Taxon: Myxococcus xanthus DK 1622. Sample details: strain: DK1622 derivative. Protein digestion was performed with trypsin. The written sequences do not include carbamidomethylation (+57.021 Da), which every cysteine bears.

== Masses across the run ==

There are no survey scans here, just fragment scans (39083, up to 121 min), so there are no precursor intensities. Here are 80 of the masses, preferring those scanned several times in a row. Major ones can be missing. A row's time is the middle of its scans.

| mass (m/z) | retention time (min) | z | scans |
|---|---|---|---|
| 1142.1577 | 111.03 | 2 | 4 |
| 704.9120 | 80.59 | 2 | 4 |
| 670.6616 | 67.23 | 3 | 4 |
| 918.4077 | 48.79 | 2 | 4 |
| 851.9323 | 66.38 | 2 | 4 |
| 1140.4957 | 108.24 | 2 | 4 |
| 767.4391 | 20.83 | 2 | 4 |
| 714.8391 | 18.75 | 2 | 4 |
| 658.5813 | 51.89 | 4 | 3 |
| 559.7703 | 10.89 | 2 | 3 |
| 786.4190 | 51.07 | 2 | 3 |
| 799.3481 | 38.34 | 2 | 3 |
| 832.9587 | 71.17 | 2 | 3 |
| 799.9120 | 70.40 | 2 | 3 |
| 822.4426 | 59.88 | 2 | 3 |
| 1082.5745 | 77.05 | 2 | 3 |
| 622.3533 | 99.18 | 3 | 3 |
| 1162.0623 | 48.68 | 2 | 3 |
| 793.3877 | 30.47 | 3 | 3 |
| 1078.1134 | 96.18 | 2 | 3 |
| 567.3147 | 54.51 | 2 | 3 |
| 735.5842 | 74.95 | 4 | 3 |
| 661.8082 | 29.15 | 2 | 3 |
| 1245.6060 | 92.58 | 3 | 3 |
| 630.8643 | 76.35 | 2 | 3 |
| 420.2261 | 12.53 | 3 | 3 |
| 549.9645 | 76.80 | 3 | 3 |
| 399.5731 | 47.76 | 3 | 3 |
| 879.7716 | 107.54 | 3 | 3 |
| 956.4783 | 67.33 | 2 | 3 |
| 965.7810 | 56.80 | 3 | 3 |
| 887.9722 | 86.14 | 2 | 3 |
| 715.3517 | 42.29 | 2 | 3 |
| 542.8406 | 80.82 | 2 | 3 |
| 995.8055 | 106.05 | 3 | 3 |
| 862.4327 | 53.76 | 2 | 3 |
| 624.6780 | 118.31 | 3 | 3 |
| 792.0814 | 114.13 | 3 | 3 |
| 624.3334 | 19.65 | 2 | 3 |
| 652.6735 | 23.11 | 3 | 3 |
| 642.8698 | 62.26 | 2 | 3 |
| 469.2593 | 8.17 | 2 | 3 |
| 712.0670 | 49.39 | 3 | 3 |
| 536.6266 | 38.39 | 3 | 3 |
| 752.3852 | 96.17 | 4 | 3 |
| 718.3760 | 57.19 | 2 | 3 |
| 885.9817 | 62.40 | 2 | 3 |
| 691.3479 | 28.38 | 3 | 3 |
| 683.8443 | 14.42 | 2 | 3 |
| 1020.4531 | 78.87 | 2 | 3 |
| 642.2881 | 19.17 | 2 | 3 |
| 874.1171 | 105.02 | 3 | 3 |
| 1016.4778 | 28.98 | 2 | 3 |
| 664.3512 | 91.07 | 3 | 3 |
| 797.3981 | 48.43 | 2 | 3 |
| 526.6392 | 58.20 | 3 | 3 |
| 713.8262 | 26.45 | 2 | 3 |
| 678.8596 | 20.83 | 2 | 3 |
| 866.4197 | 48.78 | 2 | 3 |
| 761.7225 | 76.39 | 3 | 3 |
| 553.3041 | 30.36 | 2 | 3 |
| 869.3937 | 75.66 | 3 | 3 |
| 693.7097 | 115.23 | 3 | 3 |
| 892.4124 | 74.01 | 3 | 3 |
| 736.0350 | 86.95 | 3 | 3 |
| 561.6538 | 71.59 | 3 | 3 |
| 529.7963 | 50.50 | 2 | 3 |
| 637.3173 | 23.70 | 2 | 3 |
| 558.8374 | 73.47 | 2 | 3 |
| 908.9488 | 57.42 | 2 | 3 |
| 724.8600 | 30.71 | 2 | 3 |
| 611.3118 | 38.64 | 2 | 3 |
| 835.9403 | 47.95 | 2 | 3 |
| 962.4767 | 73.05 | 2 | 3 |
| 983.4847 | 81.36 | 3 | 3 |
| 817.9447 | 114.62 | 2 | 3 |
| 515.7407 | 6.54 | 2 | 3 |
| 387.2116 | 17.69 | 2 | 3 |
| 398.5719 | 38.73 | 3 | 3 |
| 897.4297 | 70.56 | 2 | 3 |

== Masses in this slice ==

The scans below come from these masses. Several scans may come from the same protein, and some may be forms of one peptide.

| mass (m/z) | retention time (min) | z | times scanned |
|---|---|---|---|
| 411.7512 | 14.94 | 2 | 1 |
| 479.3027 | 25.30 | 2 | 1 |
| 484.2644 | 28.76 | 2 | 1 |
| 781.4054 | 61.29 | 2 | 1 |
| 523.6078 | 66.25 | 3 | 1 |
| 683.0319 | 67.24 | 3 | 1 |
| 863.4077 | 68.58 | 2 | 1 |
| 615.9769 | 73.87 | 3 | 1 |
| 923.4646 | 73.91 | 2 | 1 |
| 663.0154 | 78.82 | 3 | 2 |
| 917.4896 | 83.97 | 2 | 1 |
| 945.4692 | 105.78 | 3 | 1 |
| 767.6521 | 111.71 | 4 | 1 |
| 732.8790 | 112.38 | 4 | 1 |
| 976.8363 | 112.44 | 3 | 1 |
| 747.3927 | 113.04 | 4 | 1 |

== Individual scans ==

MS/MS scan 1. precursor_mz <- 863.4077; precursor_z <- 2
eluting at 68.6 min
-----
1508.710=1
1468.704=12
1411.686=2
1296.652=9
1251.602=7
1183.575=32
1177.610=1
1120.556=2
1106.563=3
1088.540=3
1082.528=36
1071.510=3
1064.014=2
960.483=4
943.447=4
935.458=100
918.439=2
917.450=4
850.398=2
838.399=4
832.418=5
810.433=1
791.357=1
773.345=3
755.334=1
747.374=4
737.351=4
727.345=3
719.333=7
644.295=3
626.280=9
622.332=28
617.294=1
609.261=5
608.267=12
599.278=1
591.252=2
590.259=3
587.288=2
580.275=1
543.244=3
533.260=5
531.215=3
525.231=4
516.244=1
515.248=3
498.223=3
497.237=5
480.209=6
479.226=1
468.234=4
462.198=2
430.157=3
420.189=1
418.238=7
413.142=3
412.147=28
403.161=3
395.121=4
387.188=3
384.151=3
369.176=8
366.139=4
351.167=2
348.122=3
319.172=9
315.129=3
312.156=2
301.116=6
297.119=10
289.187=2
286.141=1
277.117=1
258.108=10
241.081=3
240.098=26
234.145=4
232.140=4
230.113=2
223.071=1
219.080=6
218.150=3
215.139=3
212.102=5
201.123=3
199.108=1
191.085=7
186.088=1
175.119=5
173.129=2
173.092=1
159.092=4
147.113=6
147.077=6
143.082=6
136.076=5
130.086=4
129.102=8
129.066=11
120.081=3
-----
Call: EQGDLTFPTDGFVSGR
How sure: secure, 99%
Annotation: 120.081 (F immonium); 175.119 (y1+); 186.088 (QG internal); 199.108 (PT internal); 215.139 (LT internal); 230.113 (a2+); 232.140 (y2+); 240.098 (b2-H2O+); 241.081 (b2-NH3+); 258.108 (b2+); 286.141 (GDL internal); 297.119 (b3-H2O+); 301.116 (QGD internal); 315.129 (b3+); 319.172 (y3+); 387.188 (GDLT internal); 412.147 (b4-H2O+); 418.238 (y4+); 430.157 (b4+); 468.234 (y9++); 515.248 (a5+); 525.231 (b5-H2O+); 543.244 (b5+); 617.294 (PTDGFV internal); 622.332 (y6+); 626.280 (b6-H2O+); 644.295 (b6+); 737.351 (y7+); 773.345 (b7-H2O+); 791.357 (b7+); 838.399 (y8+); 917.450 (y9-H2O+); 918.439 (y9-NH3+); 935.458 (y9+); 1082.528 (y10+); 1183.575 (y11+); 1296.652 (y12+); 1411.686 (y13+); 1468.704 (y14+)
Likely interfering peptide: SMEQYQQLWDEAAK (2+), giving 147.113 (y1+); 218.150 (y2+); 219.080 (b2+); 289.187 (y3+); 348.122 (b3+); 533.260 (y5+); 719.333 (y6+); 832.418 (y7+); 960.483 (y8+); 1088.540 (y9+); 1251.602 (y10+); 1508.710 (y12+)

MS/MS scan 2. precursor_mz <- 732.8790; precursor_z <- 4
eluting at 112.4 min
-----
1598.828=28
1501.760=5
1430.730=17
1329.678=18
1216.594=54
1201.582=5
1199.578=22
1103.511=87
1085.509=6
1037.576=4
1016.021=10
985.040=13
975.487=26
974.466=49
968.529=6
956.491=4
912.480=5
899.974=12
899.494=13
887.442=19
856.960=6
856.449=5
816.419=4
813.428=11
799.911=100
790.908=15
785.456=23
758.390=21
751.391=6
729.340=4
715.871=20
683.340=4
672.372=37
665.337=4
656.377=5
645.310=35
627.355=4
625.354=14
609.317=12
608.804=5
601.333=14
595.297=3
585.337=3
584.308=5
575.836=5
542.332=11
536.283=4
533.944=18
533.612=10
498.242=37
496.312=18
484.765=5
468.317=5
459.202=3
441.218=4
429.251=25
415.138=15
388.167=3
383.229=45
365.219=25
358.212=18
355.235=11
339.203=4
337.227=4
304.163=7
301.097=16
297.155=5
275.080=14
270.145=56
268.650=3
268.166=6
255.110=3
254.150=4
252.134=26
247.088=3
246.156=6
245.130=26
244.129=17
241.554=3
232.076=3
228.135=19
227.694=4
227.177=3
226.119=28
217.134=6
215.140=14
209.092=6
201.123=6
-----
Call: DKPFIAINCASIPATLIESELFGHER
How sure: secure, 99%
Annotation: 201.123 (SI internal); 215.140 (TL internal); 217.134 (PF-CO internal); 226.119 (b2-H2O+); 227.177 (LI internal); 228.135 (IN internal); 232.076 (CA internal); 244.129 (b2+); 245.130 (PF internal); 247.088 (NC-CO internal); 252.134 (PAT-H2O internal); 270.145 (PAT internal); 275.080 (NC internal); 304.163 (y2+); 358.212 (PFI internal); 383.229 (IPAT internal); 388.167 (INC internal); 429.251 (PFIA internal); 441.218 (y3+); 459.202 (AINC internal); 496.312 (PATLI internal); 498.242 (y4+); 533.612 (y14+++); 533.944 (y14+++ 13C); 542.332 (PFIAI internal); 584.308 (b5-NH3+); 601.333 (b5+); 608.804 (y10++); 625.354 (PATLIE internal); 645.310 (y5+); 656.377 (PFIAIN internal); 665.337 (y11++); 672.372 (b6+); 715.871 (y12++); 751.391 (y13++); 758.390 (y6+); 785.456 (b7+); 790.908 (y14-H2O++); 799.911 (y14++); 856.449 (y15++); 856.960 (b16++); 887.442 (y7+); 899.494 (b8+); 899.974 (y16++); 974.466 (y8+); 1085.509 (y9-H2O+); 1103.511 (y9+); 1199.578 (b11-H2O+); 1216.594 (y10+); 1329.678 (y11+); 1430.730 (y12+); 1501.760 (y13+); 1598.828 (y14+)

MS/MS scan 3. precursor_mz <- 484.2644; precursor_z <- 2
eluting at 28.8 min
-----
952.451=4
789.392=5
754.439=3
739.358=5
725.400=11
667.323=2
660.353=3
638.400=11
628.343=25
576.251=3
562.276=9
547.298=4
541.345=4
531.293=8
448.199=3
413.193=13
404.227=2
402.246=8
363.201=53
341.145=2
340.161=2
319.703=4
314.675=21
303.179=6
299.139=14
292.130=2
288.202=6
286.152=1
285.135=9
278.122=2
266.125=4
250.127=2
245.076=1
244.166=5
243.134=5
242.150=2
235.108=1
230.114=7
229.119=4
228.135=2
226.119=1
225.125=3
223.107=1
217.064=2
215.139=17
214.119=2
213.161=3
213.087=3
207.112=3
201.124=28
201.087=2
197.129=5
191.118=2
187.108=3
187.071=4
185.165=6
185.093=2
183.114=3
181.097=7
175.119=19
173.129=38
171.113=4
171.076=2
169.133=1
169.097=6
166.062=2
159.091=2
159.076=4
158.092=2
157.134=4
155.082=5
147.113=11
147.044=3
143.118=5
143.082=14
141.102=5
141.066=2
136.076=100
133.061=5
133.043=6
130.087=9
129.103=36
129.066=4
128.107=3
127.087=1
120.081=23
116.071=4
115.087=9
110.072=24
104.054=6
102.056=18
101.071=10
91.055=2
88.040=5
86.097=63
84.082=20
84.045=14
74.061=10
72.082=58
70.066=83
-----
Call: ELPPGGELR
How sure: secure, 99%
Annotation: 70.066 (P immonium); 84.045 (E-H2O immonium); 86.097 (L/I immonium); 102.056 (a1+); 158.092 (y1-NH3+); 175.119 (y1+); 215.139 (a2+); 225.125 (b2-H2O+); 243.134 (b2+); 288.202 (y2+); 314.675 (y6++); 341.145 (PGGE internal); 363.201 (y7++); 531.293 (y5+); 628.343 (y6+); 725.400 (y7+)

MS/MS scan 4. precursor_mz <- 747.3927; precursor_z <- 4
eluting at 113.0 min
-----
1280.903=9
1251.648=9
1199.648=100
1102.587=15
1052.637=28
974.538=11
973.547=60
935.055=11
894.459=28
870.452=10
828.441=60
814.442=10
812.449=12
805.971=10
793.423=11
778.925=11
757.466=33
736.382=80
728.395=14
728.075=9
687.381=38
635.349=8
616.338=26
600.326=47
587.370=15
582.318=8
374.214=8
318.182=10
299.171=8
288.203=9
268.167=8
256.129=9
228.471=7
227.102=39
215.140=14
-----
Call: KANEFRPDVVLSDLAMPETDGLWLLR as its M+1 isotope
How sure: probable, 90%
Annotation: 227.102 (PE internal); 288.203 (y2+); 587.370 (y4+); 600.326 (y10++); 635.349 (b11++); 728.395 (b6-H2O+); 736.382 (b13++); 757.466 (y6+); 828.441 (b15++); 973.547 (y8+); 1102.587 (y9+); 1199.648 (y10+)

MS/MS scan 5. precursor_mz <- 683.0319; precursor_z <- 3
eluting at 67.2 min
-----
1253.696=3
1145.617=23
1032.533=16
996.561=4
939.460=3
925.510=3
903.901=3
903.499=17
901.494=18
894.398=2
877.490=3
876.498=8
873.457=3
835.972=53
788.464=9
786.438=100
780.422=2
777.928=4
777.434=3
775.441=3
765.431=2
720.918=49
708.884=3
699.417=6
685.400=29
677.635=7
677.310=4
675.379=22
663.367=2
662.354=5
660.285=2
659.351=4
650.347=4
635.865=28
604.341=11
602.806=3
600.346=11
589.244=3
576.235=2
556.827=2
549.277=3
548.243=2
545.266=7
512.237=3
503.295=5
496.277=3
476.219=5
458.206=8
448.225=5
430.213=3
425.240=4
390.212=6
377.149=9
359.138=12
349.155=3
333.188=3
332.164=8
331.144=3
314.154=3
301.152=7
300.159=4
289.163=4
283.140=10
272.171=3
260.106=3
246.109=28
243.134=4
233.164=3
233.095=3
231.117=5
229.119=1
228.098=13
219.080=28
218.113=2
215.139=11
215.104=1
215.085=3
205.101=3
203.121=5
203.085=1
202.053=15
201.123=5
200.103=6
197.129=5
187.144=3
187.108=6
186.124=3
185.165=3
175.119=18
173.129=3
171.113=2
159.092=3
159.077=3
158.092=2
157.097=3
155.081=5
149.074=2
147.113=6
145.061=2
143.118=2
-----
Call: SGTMVMAVASVASRPQVSIR
How sure: secure, 98%
Annotation: 143.118 (AV-CO internal); 145.061 (b2+); 158.092 (y1-NH3+); 159.077 (GT internal); 171.113 (AV internal); 173.129 (SI-CO internal); 175.119 (y1+); 187.108 (SV internal); 201.123 (SI internal); 203.085 (MA internal); 203.121 (MV-CO internal); 205.101 (TM-CO internal); 215.085 (TM-H2O internal); 218.113 (a3+); 228.098 (b3-H2O+); 231.117 (MV internal); 233.095 (TM internal); 246.109 (b3+); 349.155 (a4+); 359.138 (b4-H2O+); 377.149 (b4+); 448.225 (a5+); 458.206 (b5-H2O+); 476.219 (b5+); 556.827 (y10++); 589.244 (b6-H2O+); 600.346 (y11++); 635.865 (y12++); 660.285 (b7-H2O+); 685.400 (y13++); 699.417 (y6+); 720.918 (y14++); 777.434 (y15-H2O++); 777.928 (y15-NH3++); 786.438 (y15++); 835.972 (y16++); 901.494 (y17++); 996.561 (y9-NH3+); 1253.696 (y12-NH3+)
Likely interfering peptide: AM(+15.99)LEDIATLTGGR (2+), giving 219.080 (b2+); 289.163 (y3+); 332.164 (b3+); 390.212 (y4+); 503.295 (y5+); 576.235 (b5+); 604.341 (y6+); 675.379 (y7+); 788.464 (y8+); 1032.533 (y10+); 1145.617 (y11+)

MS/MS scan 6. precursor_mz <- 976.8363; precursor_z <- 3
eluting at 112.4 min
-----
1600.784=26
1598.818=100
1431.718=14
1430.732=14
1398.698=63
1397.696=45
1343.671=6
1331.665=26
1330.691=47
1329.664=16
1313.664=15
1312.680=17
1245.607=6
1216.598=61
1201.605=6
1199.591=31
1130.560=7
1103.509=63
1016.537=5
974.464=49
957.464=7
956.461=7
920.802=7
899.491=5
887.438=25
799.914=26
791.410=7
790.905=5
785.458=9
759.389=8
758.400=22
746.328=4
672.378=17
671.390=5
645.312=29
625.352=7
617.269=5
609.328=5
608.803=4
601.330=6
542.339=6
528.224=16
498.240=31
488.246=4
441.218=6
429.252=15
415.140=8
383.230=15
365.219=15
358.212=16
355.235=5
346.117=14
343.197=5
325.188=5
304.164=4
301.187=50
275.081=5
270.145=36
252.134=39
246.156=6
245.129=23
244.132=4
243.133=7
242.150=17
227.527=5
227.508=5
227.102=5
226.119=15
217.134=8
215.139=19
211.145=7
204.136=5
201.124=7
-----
The same neutral mass as scan 2, in a different charge state and at about the same time. The peaks in common include that scan's y8+, y9+, y10+, y10++, y11+, y12+, y14+ and y14++.
Call: DKPFIAINCASIPATLIESELFGHER
How sure: secure, 99%
Annotation: 201.124 (SI internal); 211.145 (IP internal); 215.139 (TL internal); 217.134 (PF-CO internal); 226.119 (b2-H2O+); 227.102 (b2-NH3+); 243.133 (IE internal); 244.132 (b2+); 245.129 (PF internal); 252.134 (PAT-H2O internal); 270.145 (PAT internal); 275.081 (NC internal); 304.164 (y2+); 346.117 (NCA internal); 358.212 (PFI internal); 383.230 (IPAT internal); 429.252 (PFIA internal); 441.218 (y3+); 488.246 (b4+); 498.240 (y4+); 542.339 (PFIAI internal); 601.330 (b5+); 608.803 (y10++); 625.352 (PATLIE internal); 645.312 (y5+); 672.378 (b6+); 758.400 (y6+); 785.458 (b7+); 790.905 (y14-H2O++); 791.410 (b15-H2O++); 799.914 (y14++); 887.438 (y7+); 899.491 (b8+); 956.461 (y8-H2O+); 957.464 (y8-H2O+ 13C); 974.464 (y8+); 1103.509 (y9+); 1130.560 (b10+); 1199.591 (b11-H2O+); 1216.598 (y10+); 1312.680 (b12-H2O+); 1313.664 (b12-NH3+); 1329.664 (y11+); 1330.691 (b12+); 1398.698 (y25-NH3++); 1430.732 (y12+); 1598.818 (y14+)

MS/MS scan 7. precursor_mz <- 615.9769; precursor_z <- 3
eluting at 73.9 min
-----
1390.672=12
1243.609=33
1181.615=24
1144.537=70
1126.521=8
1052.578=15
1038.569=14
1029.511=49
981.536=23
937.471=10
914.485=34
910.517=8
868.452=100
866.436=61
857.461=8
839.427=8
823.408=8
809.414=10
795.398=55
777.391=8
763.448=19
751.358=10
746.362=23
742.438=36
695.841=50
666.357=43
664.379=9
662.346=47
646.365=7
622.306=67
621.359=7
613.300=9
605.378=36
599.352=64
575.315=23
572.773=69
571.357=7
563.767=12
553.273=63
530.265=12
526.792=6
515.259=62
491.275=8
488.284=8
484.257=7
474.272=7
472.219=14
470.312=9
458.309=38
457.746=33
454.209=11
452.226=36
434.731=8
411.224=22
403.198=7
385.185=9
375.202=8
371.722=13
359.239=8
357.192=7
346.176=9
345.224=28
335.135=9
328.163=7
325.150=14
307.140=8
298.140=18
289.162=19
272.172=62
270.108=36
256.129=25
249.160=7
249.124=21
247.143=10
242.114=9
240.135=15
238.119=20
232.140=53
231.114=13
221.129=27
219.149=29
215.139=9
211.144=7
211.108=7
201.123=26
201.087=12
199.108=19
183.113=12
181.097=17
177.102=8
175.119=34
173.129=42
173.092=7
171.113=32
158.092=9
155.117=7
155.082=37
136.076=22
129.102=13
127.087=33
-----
Call: LSGPTFVDN(+0.98)GDHFLIGR
How sure: secure, 99%
Annotation: 158.092 (y1-NH3+); 173.129 (a2+); 175.119 (y1+); 183.113 (b2-H2O+); 201.123 (b2+); 232.140 (y2+); 238.119 (GPT-H2O internal); 240.135 (b3-H2O+); 242.114 (SGP internal); 256.129 (GPT internal); 328.163 (PTF-H2O internal); 345.224 (y3+); 346.176 (PTF internal); 371.722 (y6++); 403.198 (GPTF internal); 457.746 (y8++); 458.309 (y4+); 515.259 (y9++); 530.265 (y14+++); 563.767 (y10-H2O++); 572.773 (y10++); 605.378 (y5+); 613.300 (y11-H2O++); 622.306 (y11++); 695.841 (y12++); 742.438 (y6+); 746.362 (y13++); 751.358 (b14++); 823.408 (y15++); 857.461 (y7+); 914.485 (y8+); 1029.511 (y9+); 1126.521 (y10-H2O+); 1144.537 (y10+); 1243.609 (y11+); 1390.672 (y12+)

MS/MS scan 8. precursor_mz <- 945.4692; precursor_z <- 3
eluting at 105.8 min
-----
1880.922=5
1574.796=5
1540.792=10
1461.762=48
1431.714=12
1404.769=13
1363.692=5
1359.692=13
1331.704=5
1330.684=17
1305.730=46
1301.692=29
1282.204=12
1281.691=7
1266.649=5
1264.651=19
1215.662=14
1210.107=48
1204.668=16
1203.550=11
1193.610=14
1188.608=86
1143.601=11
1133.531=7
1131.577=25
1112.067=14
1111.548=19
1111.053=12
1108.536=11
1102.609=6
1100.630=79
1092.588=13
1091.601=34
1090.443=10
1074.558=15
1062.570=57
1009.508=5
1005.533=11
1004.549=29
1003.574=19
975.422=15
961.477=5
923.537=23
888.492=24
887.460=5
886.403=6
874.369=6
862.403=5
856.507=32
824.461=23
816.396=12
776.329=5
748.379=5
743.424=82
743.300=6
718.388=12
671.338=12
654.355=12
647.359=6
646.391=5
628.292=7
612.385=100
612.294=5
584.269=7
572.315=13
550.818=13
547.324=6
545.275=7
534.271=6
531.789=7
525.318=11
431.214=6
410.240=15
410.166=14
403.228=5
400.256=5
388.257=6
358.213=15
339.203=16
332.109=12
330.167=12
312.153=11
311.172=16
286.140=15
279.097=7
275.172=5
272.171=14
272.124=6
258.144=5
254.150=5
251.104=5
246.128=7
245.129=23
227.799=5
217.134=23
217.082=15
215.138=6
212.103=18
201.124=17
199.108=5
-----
Call: DTLTCGQQADISLTDDPFIMPLQVR
How sure: probable, 90%
Annotation: 217.082 (b2+); 312.153 (b3-H2O+); 330.167 (b3+); 332.109 (TDD internal); 339.203 (PLQ internal); 358.213 (PFI internal); 431.214 (b4+); 550.818 (y9++); 612.385 (y5+); 743.424 (y6+); 776.329 (b7+); 856.507 (y7+); 975.422 (b9+); 1003.574 (y8+); 1090.443 (b10+); 1100.630 (y9+); 1215.662 (y10+); 1330.684 (y11+); 1431.714 (y12+)
Likely interfering peptide: DGPSAGVTICTALVSALTR (2+), giving 547.324 (y5+); 584.269 (b7+); 646.391 (y6+); 1204.668 (y11+); 1305.730 (y12+)

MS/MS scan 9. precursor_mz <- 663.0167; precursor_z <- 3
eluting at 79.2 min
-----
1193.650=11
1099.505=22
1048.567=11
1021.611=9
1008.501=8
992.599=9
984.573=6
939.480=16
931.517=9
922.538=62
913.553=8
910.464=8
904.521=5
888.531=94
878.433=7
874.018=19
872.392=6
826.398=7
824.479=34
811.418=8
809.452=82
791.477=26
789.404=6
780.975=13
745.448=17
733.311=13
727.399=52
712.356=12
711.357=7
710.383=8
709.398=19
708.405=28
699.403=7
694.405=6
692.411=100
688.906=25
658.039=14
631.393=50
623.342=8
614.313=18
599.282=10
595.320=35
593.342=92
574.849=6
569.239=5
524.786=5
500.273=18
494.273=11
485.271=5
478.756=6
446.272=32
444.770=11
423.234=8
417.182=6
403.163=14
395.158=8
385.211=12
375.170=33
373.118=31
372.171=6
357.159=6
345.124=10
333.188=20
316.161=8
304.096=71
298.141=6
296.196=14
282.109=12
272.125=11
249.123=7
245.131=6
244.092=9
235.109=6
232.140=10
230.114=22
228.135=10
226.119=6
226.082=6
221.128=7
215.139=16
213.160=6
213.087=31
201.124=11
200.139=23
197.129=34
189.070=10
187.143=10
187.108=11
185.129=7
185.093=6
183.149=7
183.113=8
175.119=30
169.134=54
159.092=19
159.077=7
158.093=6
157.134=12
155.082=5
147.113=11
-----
Call: NLKEELPDCPVVFLTGR
How sure: secure, 99%
Annotation: 158.093 (y1-NH3+); 175.119 (y1+); 200.139 (a2+); 228.135 (b2+); 232.140 (y2+); 296.196 (PVV internal); 316.161 (y3-NH3+); 333.188 (y3+); 357.159 (CPV internal); 373.118 (PDC internal); 444.770 (y8++); 446.272 (y4+); 485.271 (b4+); 500.273 (LKEE internal); 524.786 (y9++); 569.239 (PDCPV internal); 593.342 (y5+); 614.313 (b5+); 692.411 (y6+); 699.403 (a6+); 727.399 (b6+); 791.477 (y7+); 888.531 (y8+); 939.480 (b8+); 1048.567 (y9+); 1099.505 (b9+)

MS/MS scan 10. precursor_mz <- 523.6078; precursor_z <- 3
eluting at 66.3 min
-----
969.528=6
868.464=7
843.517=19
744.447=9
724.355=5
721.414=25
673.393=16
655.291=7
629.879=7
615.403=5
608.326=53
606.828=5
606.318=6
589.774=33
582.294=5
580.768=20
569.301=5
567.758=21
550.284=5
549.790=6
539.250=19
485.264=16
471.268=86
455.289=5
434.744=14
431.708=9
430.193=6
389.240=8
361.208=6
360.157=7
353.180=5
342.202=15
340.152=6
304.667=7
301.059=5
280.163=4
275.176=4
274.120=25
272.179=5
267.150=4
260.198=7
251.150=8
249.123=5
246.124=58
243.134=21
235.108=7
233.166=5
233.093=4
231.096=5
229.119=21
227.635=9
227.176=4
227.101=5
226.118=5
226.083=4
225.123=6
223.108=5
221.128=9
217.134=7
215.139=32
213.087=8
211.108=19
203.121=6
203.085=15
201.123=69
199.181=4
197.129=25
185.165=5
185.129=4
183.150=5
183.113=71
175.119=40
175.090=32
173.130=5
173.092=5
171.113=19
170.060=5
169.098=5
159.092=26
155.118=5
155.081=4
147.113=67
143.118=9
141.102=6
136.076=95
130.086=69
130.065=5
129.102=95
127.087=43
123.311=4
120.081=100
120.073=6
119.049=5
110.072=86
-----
Call: EVELETFLHPQAR
How sure: secure, 99%
Annotation: 110.072 (H immonium); 120.081 (F immonium); 175.119 (y1+); 201.123 (a2+); 211.108 (b2-H2O+); 229.119 (b2+); 304.667 (y5++); 340.152 (b3-H2O+); 342.202 (VEL internal); 361.208 (y6++); 434.744 (y7++); 471.268 (y4+); 485.264 (y8++); 549.790 (y9++); 608.326 (y5+); 721.414 (y6+); 969.528 (y8+)

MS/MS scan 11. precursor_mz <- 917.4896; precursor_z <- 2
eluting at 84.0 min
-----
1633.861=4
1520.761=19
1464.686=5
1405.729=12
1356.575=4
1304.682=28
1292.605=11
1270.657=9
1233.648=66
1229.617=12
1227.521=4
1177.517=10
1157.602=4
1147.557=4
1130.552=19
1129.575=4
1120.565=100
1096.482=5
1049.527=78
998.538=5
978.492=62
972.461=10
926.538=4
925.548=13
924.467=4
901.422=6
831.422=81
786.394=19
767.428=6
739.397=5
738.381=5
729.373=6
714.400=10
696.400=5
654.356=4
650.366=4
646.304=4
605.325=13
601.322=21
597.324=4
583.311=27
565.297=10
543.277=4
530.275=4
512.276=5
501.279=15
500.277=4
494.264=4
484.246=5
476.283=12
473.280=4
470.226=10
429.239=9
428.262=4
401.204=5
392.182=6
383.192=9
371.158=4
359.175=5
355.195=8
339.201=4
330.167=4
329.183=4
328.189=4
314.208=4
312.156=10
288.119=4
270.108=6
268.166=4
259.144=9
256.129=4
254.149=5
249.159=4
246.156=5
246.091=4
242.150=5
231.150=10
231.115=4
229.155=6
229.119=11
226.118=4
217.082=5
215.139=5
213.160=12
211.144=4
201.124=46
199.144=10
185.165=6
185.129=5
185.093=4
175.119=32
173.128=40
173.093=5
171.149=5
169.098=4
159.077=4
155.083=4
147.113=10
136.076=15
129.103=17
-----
Call: TVLDTAIAAFPEESTLR
How sure: probable, 90%
Annotation: 155.083 (TA-H2O internal); 173.093 (TA internal); 173.128 (a2+); 175.119 (y1+); 185.129 (AI internal); 185.165 (VL-CO internal); 201.124 (b2+); 213.160 (VL internal); 215.139 (TL internal); 217.082 (DT internal); 229.119 (LD internal); 270.108 (DTA-H2O internal); 288.119 (DTA internal); 312.156 (LDT-H2O internal); 314.208 (b3+); 328.189 (VLD internal); 330.167 (LDT internal); 401.204 (LDTA internal); 429.239 (b4+); 476.283 (y4+); 512.276 (b5-H2O+); 583.311 (b6-H2O+); 601.322 (b6+); 605.325 (y5+); 696.400 (b7-H2O+); 714.400 (b7+); 767.428 (b8-H2O+); 831.422 (y7+); 978.492 (y8+); 1049.527 (y9+); 1120.565 (y10+); 1233.648 (y11+); 1304.682 (y12+); 1405.729 (y13+); 1520.761 (y14+)

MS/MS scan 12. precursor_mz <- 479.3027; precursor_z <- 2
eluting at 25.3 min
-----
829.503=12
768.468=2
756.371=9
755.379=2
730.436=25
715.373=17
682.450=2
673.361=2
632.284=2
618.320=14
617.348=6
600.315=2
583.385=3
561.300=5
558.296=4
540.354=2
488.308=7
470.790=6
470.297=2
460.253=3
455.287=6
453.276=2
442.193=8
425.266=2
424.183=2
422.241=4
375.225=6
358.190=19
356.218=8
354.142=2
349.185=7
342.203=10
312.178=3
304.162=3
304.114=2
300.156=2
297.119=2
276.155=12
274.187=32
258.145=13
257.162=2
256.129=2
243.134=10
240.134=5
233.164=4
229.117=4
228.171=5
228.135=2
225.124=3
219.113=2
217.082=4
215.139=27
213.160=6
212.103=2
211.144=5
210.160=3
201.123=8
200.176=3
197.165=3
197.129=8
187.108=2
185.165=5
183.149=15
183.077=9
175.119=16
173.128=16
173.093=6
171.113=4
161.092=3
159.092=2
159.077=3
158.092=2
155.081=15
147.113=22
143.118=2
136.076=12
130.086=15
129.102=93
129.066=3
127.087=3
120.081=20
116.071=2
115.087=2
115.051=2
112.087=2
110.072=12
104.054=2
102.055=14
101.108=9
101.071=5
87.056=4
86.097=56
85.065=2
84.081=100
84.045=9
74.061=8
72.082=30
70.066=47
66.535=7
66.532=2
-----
Call: KVIELVEK
How sure: secure, 99%
Annotation: 72.082 (V immonium); 84.045 (E-H2O immonium); 84.081 (K-NH3 immonium); 86.097 (L/I immonium); 101.108 (a1+); 102.055 (E immonium); 129.102 (y1-H2O+); 130.086 (y1-NH3+); 147.113 (y1+); 200.176 (a2+); 210.160 (b2-H2O+); 211.144 (b2-NH3+); 228.171 (b2+); 258.145 (y2-H2O+); 276.155 (y2+); 342.203 (VIE internal); 356.218 (IEL internal); 375.225 (y3+); 453.276 (b4-NH3+); 455.287 (VIEL internal); 470.297 (b4+); 470.790 (precursor-NH3++); 488.308 (y4+); 583.385 (b5+); 617.348 (y5+); 682.450 (b6+); 730.436 (y6+); 829.503 (y7+)

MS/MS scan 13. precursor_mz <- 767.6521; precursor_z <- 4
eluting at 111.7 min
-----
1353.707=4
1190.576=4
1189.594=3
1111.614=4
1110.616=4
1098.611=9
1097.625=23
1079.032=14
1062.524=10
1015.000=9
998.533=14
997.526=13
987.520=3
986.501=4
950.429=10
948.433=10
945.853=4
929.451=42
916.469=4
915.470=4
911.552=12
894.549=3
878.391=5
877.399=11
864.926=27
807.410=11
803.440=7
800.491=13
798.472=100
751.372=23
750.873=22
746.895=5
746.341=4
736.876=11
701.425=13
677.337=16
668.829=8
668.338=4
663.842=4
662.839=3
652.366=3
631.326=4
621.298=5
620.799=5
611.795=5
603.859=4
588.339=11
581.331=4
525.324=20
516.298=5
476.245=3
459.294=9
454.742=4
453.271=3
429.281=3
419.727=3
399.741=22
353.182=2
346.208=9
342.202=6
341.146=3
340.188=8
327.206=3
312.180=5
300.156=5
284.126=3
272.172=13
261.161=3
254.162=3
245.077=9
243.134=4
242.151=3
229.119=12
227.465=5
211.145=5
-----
Call: RPGVFEMAHGGTLFLDELGEIPIELQAK
How sure: secure, 99%
Annotation: 211.145 (IP internal); 229.119 (LD internal); 242.151 (LQ internal); 243.134 (EL internal); 245.077 (DE internal); 254.162 (b2+); 261.161 (LF internal); 300.156 (ELG internal); 340.188 (EIP internal); 342.202 (y6-H2O++); 346.208 (y3+); 399.741 (y7++); 453.271 (EIPI internal); 459.294 (y4+); 581.331 (PIELQ internal); 588.339 (y5+); 611.795 (b12-H2O++); 620.799 (b12++); 621.298 (b12++ 13C); 652.366 (PIELQA internal); 668.338 (b6-H2O+); 668.829 (b13-NH3++); 677.337 (b13++); 701.425 (y6+); 750.873 (b14++); 751.372 (b14++ 13C); 798.472 (y7+); 807.410 (b15++); 864.926 (b16++); 911.552 (y8+); 929.451 (b17++); 1079.032 (b20++); 1097.625 (y10+)

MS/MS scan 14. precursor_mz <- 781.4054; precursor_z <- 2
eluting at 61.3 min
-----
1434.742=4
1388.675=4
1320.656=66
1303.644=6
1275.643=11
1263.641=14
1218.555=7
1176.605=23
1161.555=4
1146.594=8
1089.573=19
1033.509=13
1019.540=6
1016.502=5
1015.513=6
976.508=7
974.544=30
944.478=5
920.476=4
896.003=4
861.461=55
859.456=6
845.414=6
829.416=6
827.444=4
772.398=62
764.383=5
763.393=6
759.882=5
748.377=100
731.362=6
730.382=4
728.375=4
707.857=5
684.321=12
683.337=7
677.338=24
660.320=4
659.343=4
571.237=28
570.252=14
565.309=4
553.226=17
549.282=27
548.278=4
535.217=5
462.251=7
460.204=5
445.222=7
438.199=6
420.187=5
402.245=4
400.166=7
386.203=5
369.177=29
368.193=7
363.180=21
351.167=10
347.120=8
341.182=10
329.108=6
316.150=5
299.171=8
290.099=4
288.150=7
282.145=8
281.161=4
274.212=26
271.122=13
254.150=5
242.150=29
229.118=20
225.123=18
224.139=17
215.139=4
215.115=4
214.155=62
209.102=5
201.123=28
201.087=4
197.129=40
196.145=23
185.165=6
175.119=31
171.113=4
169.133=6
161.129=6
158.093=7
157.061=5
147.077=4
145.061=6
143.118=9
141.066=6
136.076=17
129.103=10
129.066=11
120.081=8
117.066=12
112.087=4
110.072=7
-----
Call: QLGSSDLIAQSVGMR
How sure: secure, 99%
Annotation: 112.087 (R-NH3 immonium); 117.066 (GS-CO internal); 143.118 (LG-CO internal); 145.061 (GS internal); 158.093 (y1-NH3+); 171.113 (LG internal); 175.119 (y1+); 201.123 (DL-CO internal); 214.155 (a2+); 224.139 (b2-H2O+); 225.123 (b2-NH3+); 229.118 (DL internal); 242.150 (b2+); 281.161 (b3-H2O+); 282.145 (b3-NH3+); 288.150 (y2-H2O+); 290.099 (SSD internal); 299.171 (b3+); 316.150 (SDL internal); 347.120 (GSSD internal); 363.180 (y3+); 368.193 (b4-H2O+); 369.177 (b4-NH3+); 386.203 (b4+); 445.222 (y4-NH3+); 462.251 (y4+); 549.282 (y5+); 570.252 (b6-H2O+); 571.237 (b6-NH3+); 660.320 (y6-NH3+); 677.338 (y6+); 683.337 (b7-H2O+); 684.321 (b7-NH3+); 748.377 (y7+); 772.398 (precursor-H2O++); 861.461 (y8+); 974.544 (y9+); 1089.573 (y10+); 1176.605 (y11+); 1263.641 (y12+); 1320.656 (y13+)

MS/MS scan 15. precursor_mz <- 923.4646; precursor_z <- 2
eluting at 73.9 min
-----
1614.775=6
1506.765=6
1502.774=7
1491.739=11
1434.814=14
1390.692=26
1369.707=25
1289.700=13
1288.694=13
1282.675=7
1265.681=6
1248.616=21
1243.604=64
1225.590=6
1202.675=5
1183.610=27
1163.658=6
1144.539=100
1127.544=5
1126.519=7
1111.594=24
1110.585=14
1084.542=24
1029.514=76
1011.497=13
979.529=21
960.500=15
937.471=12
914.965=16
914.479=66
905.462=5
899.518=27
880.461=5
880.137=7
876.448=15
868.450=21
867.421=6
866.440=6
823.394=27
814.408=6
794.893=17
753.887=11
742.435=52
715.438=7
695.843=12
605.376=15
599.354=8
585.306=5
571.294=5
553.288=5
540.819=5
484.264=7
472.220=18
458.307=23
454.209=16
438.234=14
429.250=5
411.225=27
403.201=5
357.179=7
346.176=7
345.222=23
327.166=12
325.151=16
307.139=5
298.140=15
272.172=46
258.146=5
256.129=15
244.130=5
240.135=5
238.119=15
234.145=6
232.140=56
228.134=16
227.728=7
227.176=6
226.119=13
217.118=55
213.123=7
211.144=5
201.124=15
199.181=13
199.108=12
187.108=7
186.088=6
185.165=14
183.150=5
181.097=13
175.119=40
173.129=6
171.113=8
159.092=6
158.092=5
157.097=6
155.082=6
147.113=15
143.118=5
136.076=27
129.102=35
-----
The same neutral mass as scan 7, at another charge and at about the same time. Recurring here: that scan's y6+, y8+, y9+, y10+, y11+, y12+, y12++ and y15++.
Call: LSGPTFVDN(+0.98)GDHFLIGR
How sure: secure, 99%
Annotation: 143.118 (IG-CO internal); 155.082 (GP internal); 158.092 (y1-NH3+); 171.113 (IG internal); 173.129 (a2+); 175.119 (y1+); 181.097 (PT-H2O internal); 199.108 (PT internal); 199.181 (LI-CO internal); 201.124 (b2+); 227.176 (LI internal); 232.140 (y2+); 238.119 (GPT-H2O internal); 240.135 (b3-H2O+); 256.129 (GPT internal); 258.146 (b3+); 345.222 (y3+); 346.176 (PTF internal); 438.234 (b5-H2O+); 458.307 (y4+); 585.306 (b6-H2O+); 605.376 (y5+); 695.843 (y12++); 742.435 (y6+); 794.893 (y14++); 814.408 (y15-H2O++); 823.394 (y15++); 914.479 (y8+); 1011.497 (y9-H2O+); 1029.514 (y9+); 1126.519 (y10-H2O+); 1144.539 (y10+); 1225.590 (y11-H2O+); 1243.604 (y11+); 1390.692 (y12+); 1491.739 (y13+); 1614.775 (b15+)

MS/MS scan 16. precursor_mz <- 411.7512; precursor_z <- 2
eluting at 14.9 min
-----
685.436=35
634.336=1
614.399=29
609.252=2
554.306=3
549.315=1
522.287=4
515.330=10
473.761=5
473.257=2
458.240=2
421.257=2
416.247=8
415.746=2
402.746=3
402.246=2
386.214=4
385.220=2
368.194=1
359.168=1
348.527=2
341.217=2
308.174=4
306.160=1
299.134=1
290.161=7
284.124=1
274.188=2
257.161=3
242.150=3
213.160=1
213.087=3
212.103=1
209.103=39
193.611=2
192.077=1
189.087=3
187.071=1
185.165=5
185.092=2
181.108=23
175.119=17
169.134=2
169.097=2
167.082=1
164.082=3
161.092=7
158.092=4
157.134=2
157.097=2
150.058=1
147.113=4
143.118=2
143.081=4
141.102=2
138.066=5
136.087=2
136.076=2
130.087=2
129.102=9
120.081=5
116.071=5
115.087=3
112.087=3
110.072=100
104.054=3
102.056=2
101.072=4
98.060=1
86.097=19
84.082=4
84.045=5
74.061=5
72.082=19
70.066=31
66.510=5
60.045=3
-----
Call: HAVLQVR
How sure: secure, 99%
Annotation: 72.082 (V immonium); 84.045 (Q-NH3 immonium); 86.097 (L/I immonium); 101.072 (Q immonium); 110.072 (H immonium); 112.087 (R-NH3 immonium); 158.092 (y1-NH3+); 175.119 (y1+); 181.108 (a2+); 185.165 (VL-CO internal); 209.103 (b2+); 213.160 (VL internal); 242.150 (LQ internal); 257.161 (y2-NH3+); 274.188 (y2+); 290.161 (b3-H2O+); 308.174 (b3+); 341.217 (VLQ internal); 385.220 (y3-NH3+); 402.246 (y3+); 402.746 (precursor-H2O++); 421.257 (b4+); 515.330 (y4+); 549.315 (b5+); 614.399 (y5+); 685.436 (y6+)

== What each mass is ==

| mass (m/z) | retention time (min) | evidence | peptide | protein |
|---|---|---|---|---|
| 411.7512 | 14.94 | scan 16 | HAVLQVR | FHA domain protein (Q1D7H1) |
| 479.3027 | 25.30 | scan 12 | KVIELVEK | nla6 |
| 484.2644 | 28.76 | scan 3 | ELPPGGELR | FHA domain protein (Q1D7H1) |
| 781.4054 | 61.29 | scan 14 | QLGSSDLIAQSVGMR | nla6 |
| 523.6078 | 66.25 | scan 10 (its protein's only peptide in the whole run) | EVELETFLHPQAR | YdjC-like protein (Q1CYT4) (rests on one peptide) |
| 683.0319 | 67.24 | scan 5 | SGTMVMAVASVASRPQVSIR | FHA domain protein (Q1D7H1) |
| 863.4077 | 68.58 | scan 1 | EQGDLTFPTDGFVSGR | FHA domain protein (Q1D7H1) |
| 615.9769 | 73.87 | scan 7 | LSGPTFVDN(+0.98)GDHFLIGR | FHA domain protein (Q1D7H1) |
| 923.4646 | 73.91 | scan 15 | LSGPTFVDN(+0.98)GDHFLIGR | FHA domain protein (Q1D7H1) |
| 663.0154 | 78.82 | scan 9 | NLKEELPDCPVVFLTGR | nla6 |
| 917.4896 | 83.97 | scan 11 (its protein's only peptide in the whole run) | TVLDTAIAAFPEESTLR | Tetratricopeptide repeat protein (Q1DCP2) (rests on one peptide) |
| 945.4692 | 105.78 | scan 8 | DTLTCGQQADISLTDDPFIMPLQVR | FHA domain protein (Q1D7H1) |
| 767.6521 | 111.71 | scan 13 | RPGVFEMAHGGTLFLDELGEIPIELQAK | nla6 |
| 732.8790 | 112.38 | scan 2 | DKPFIAINCASIPATLIESELFGHER | nla6 |
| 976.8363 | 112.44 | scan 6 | DKPFIAINCASIPATLIESELFGHER | nla6 |
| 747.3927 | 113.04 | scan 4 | KANEFRPDVVLSDLAMPETDGLWLLR as its M+1 isotope | nla6 |

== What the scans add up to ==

- Scans 1, 3, 5, 7, 8, 15 and 16: 6 peptides of FHA domain protein (MXAN_3201, Q1D7H1). These scans cover residues 30-49, 66-90, 118-126, 186-208 and 227-243 of its 255 residues.
- Scans 2, 4, 6, 9, 12, 13 and 14: 6 peptides of Sigma-54 dependent DNA-binding reponse regulator Nla6 (nla6, Q1D552). These scans cover residues 42-84, 137-159, 192-217 and 227-254 of its 484 residues.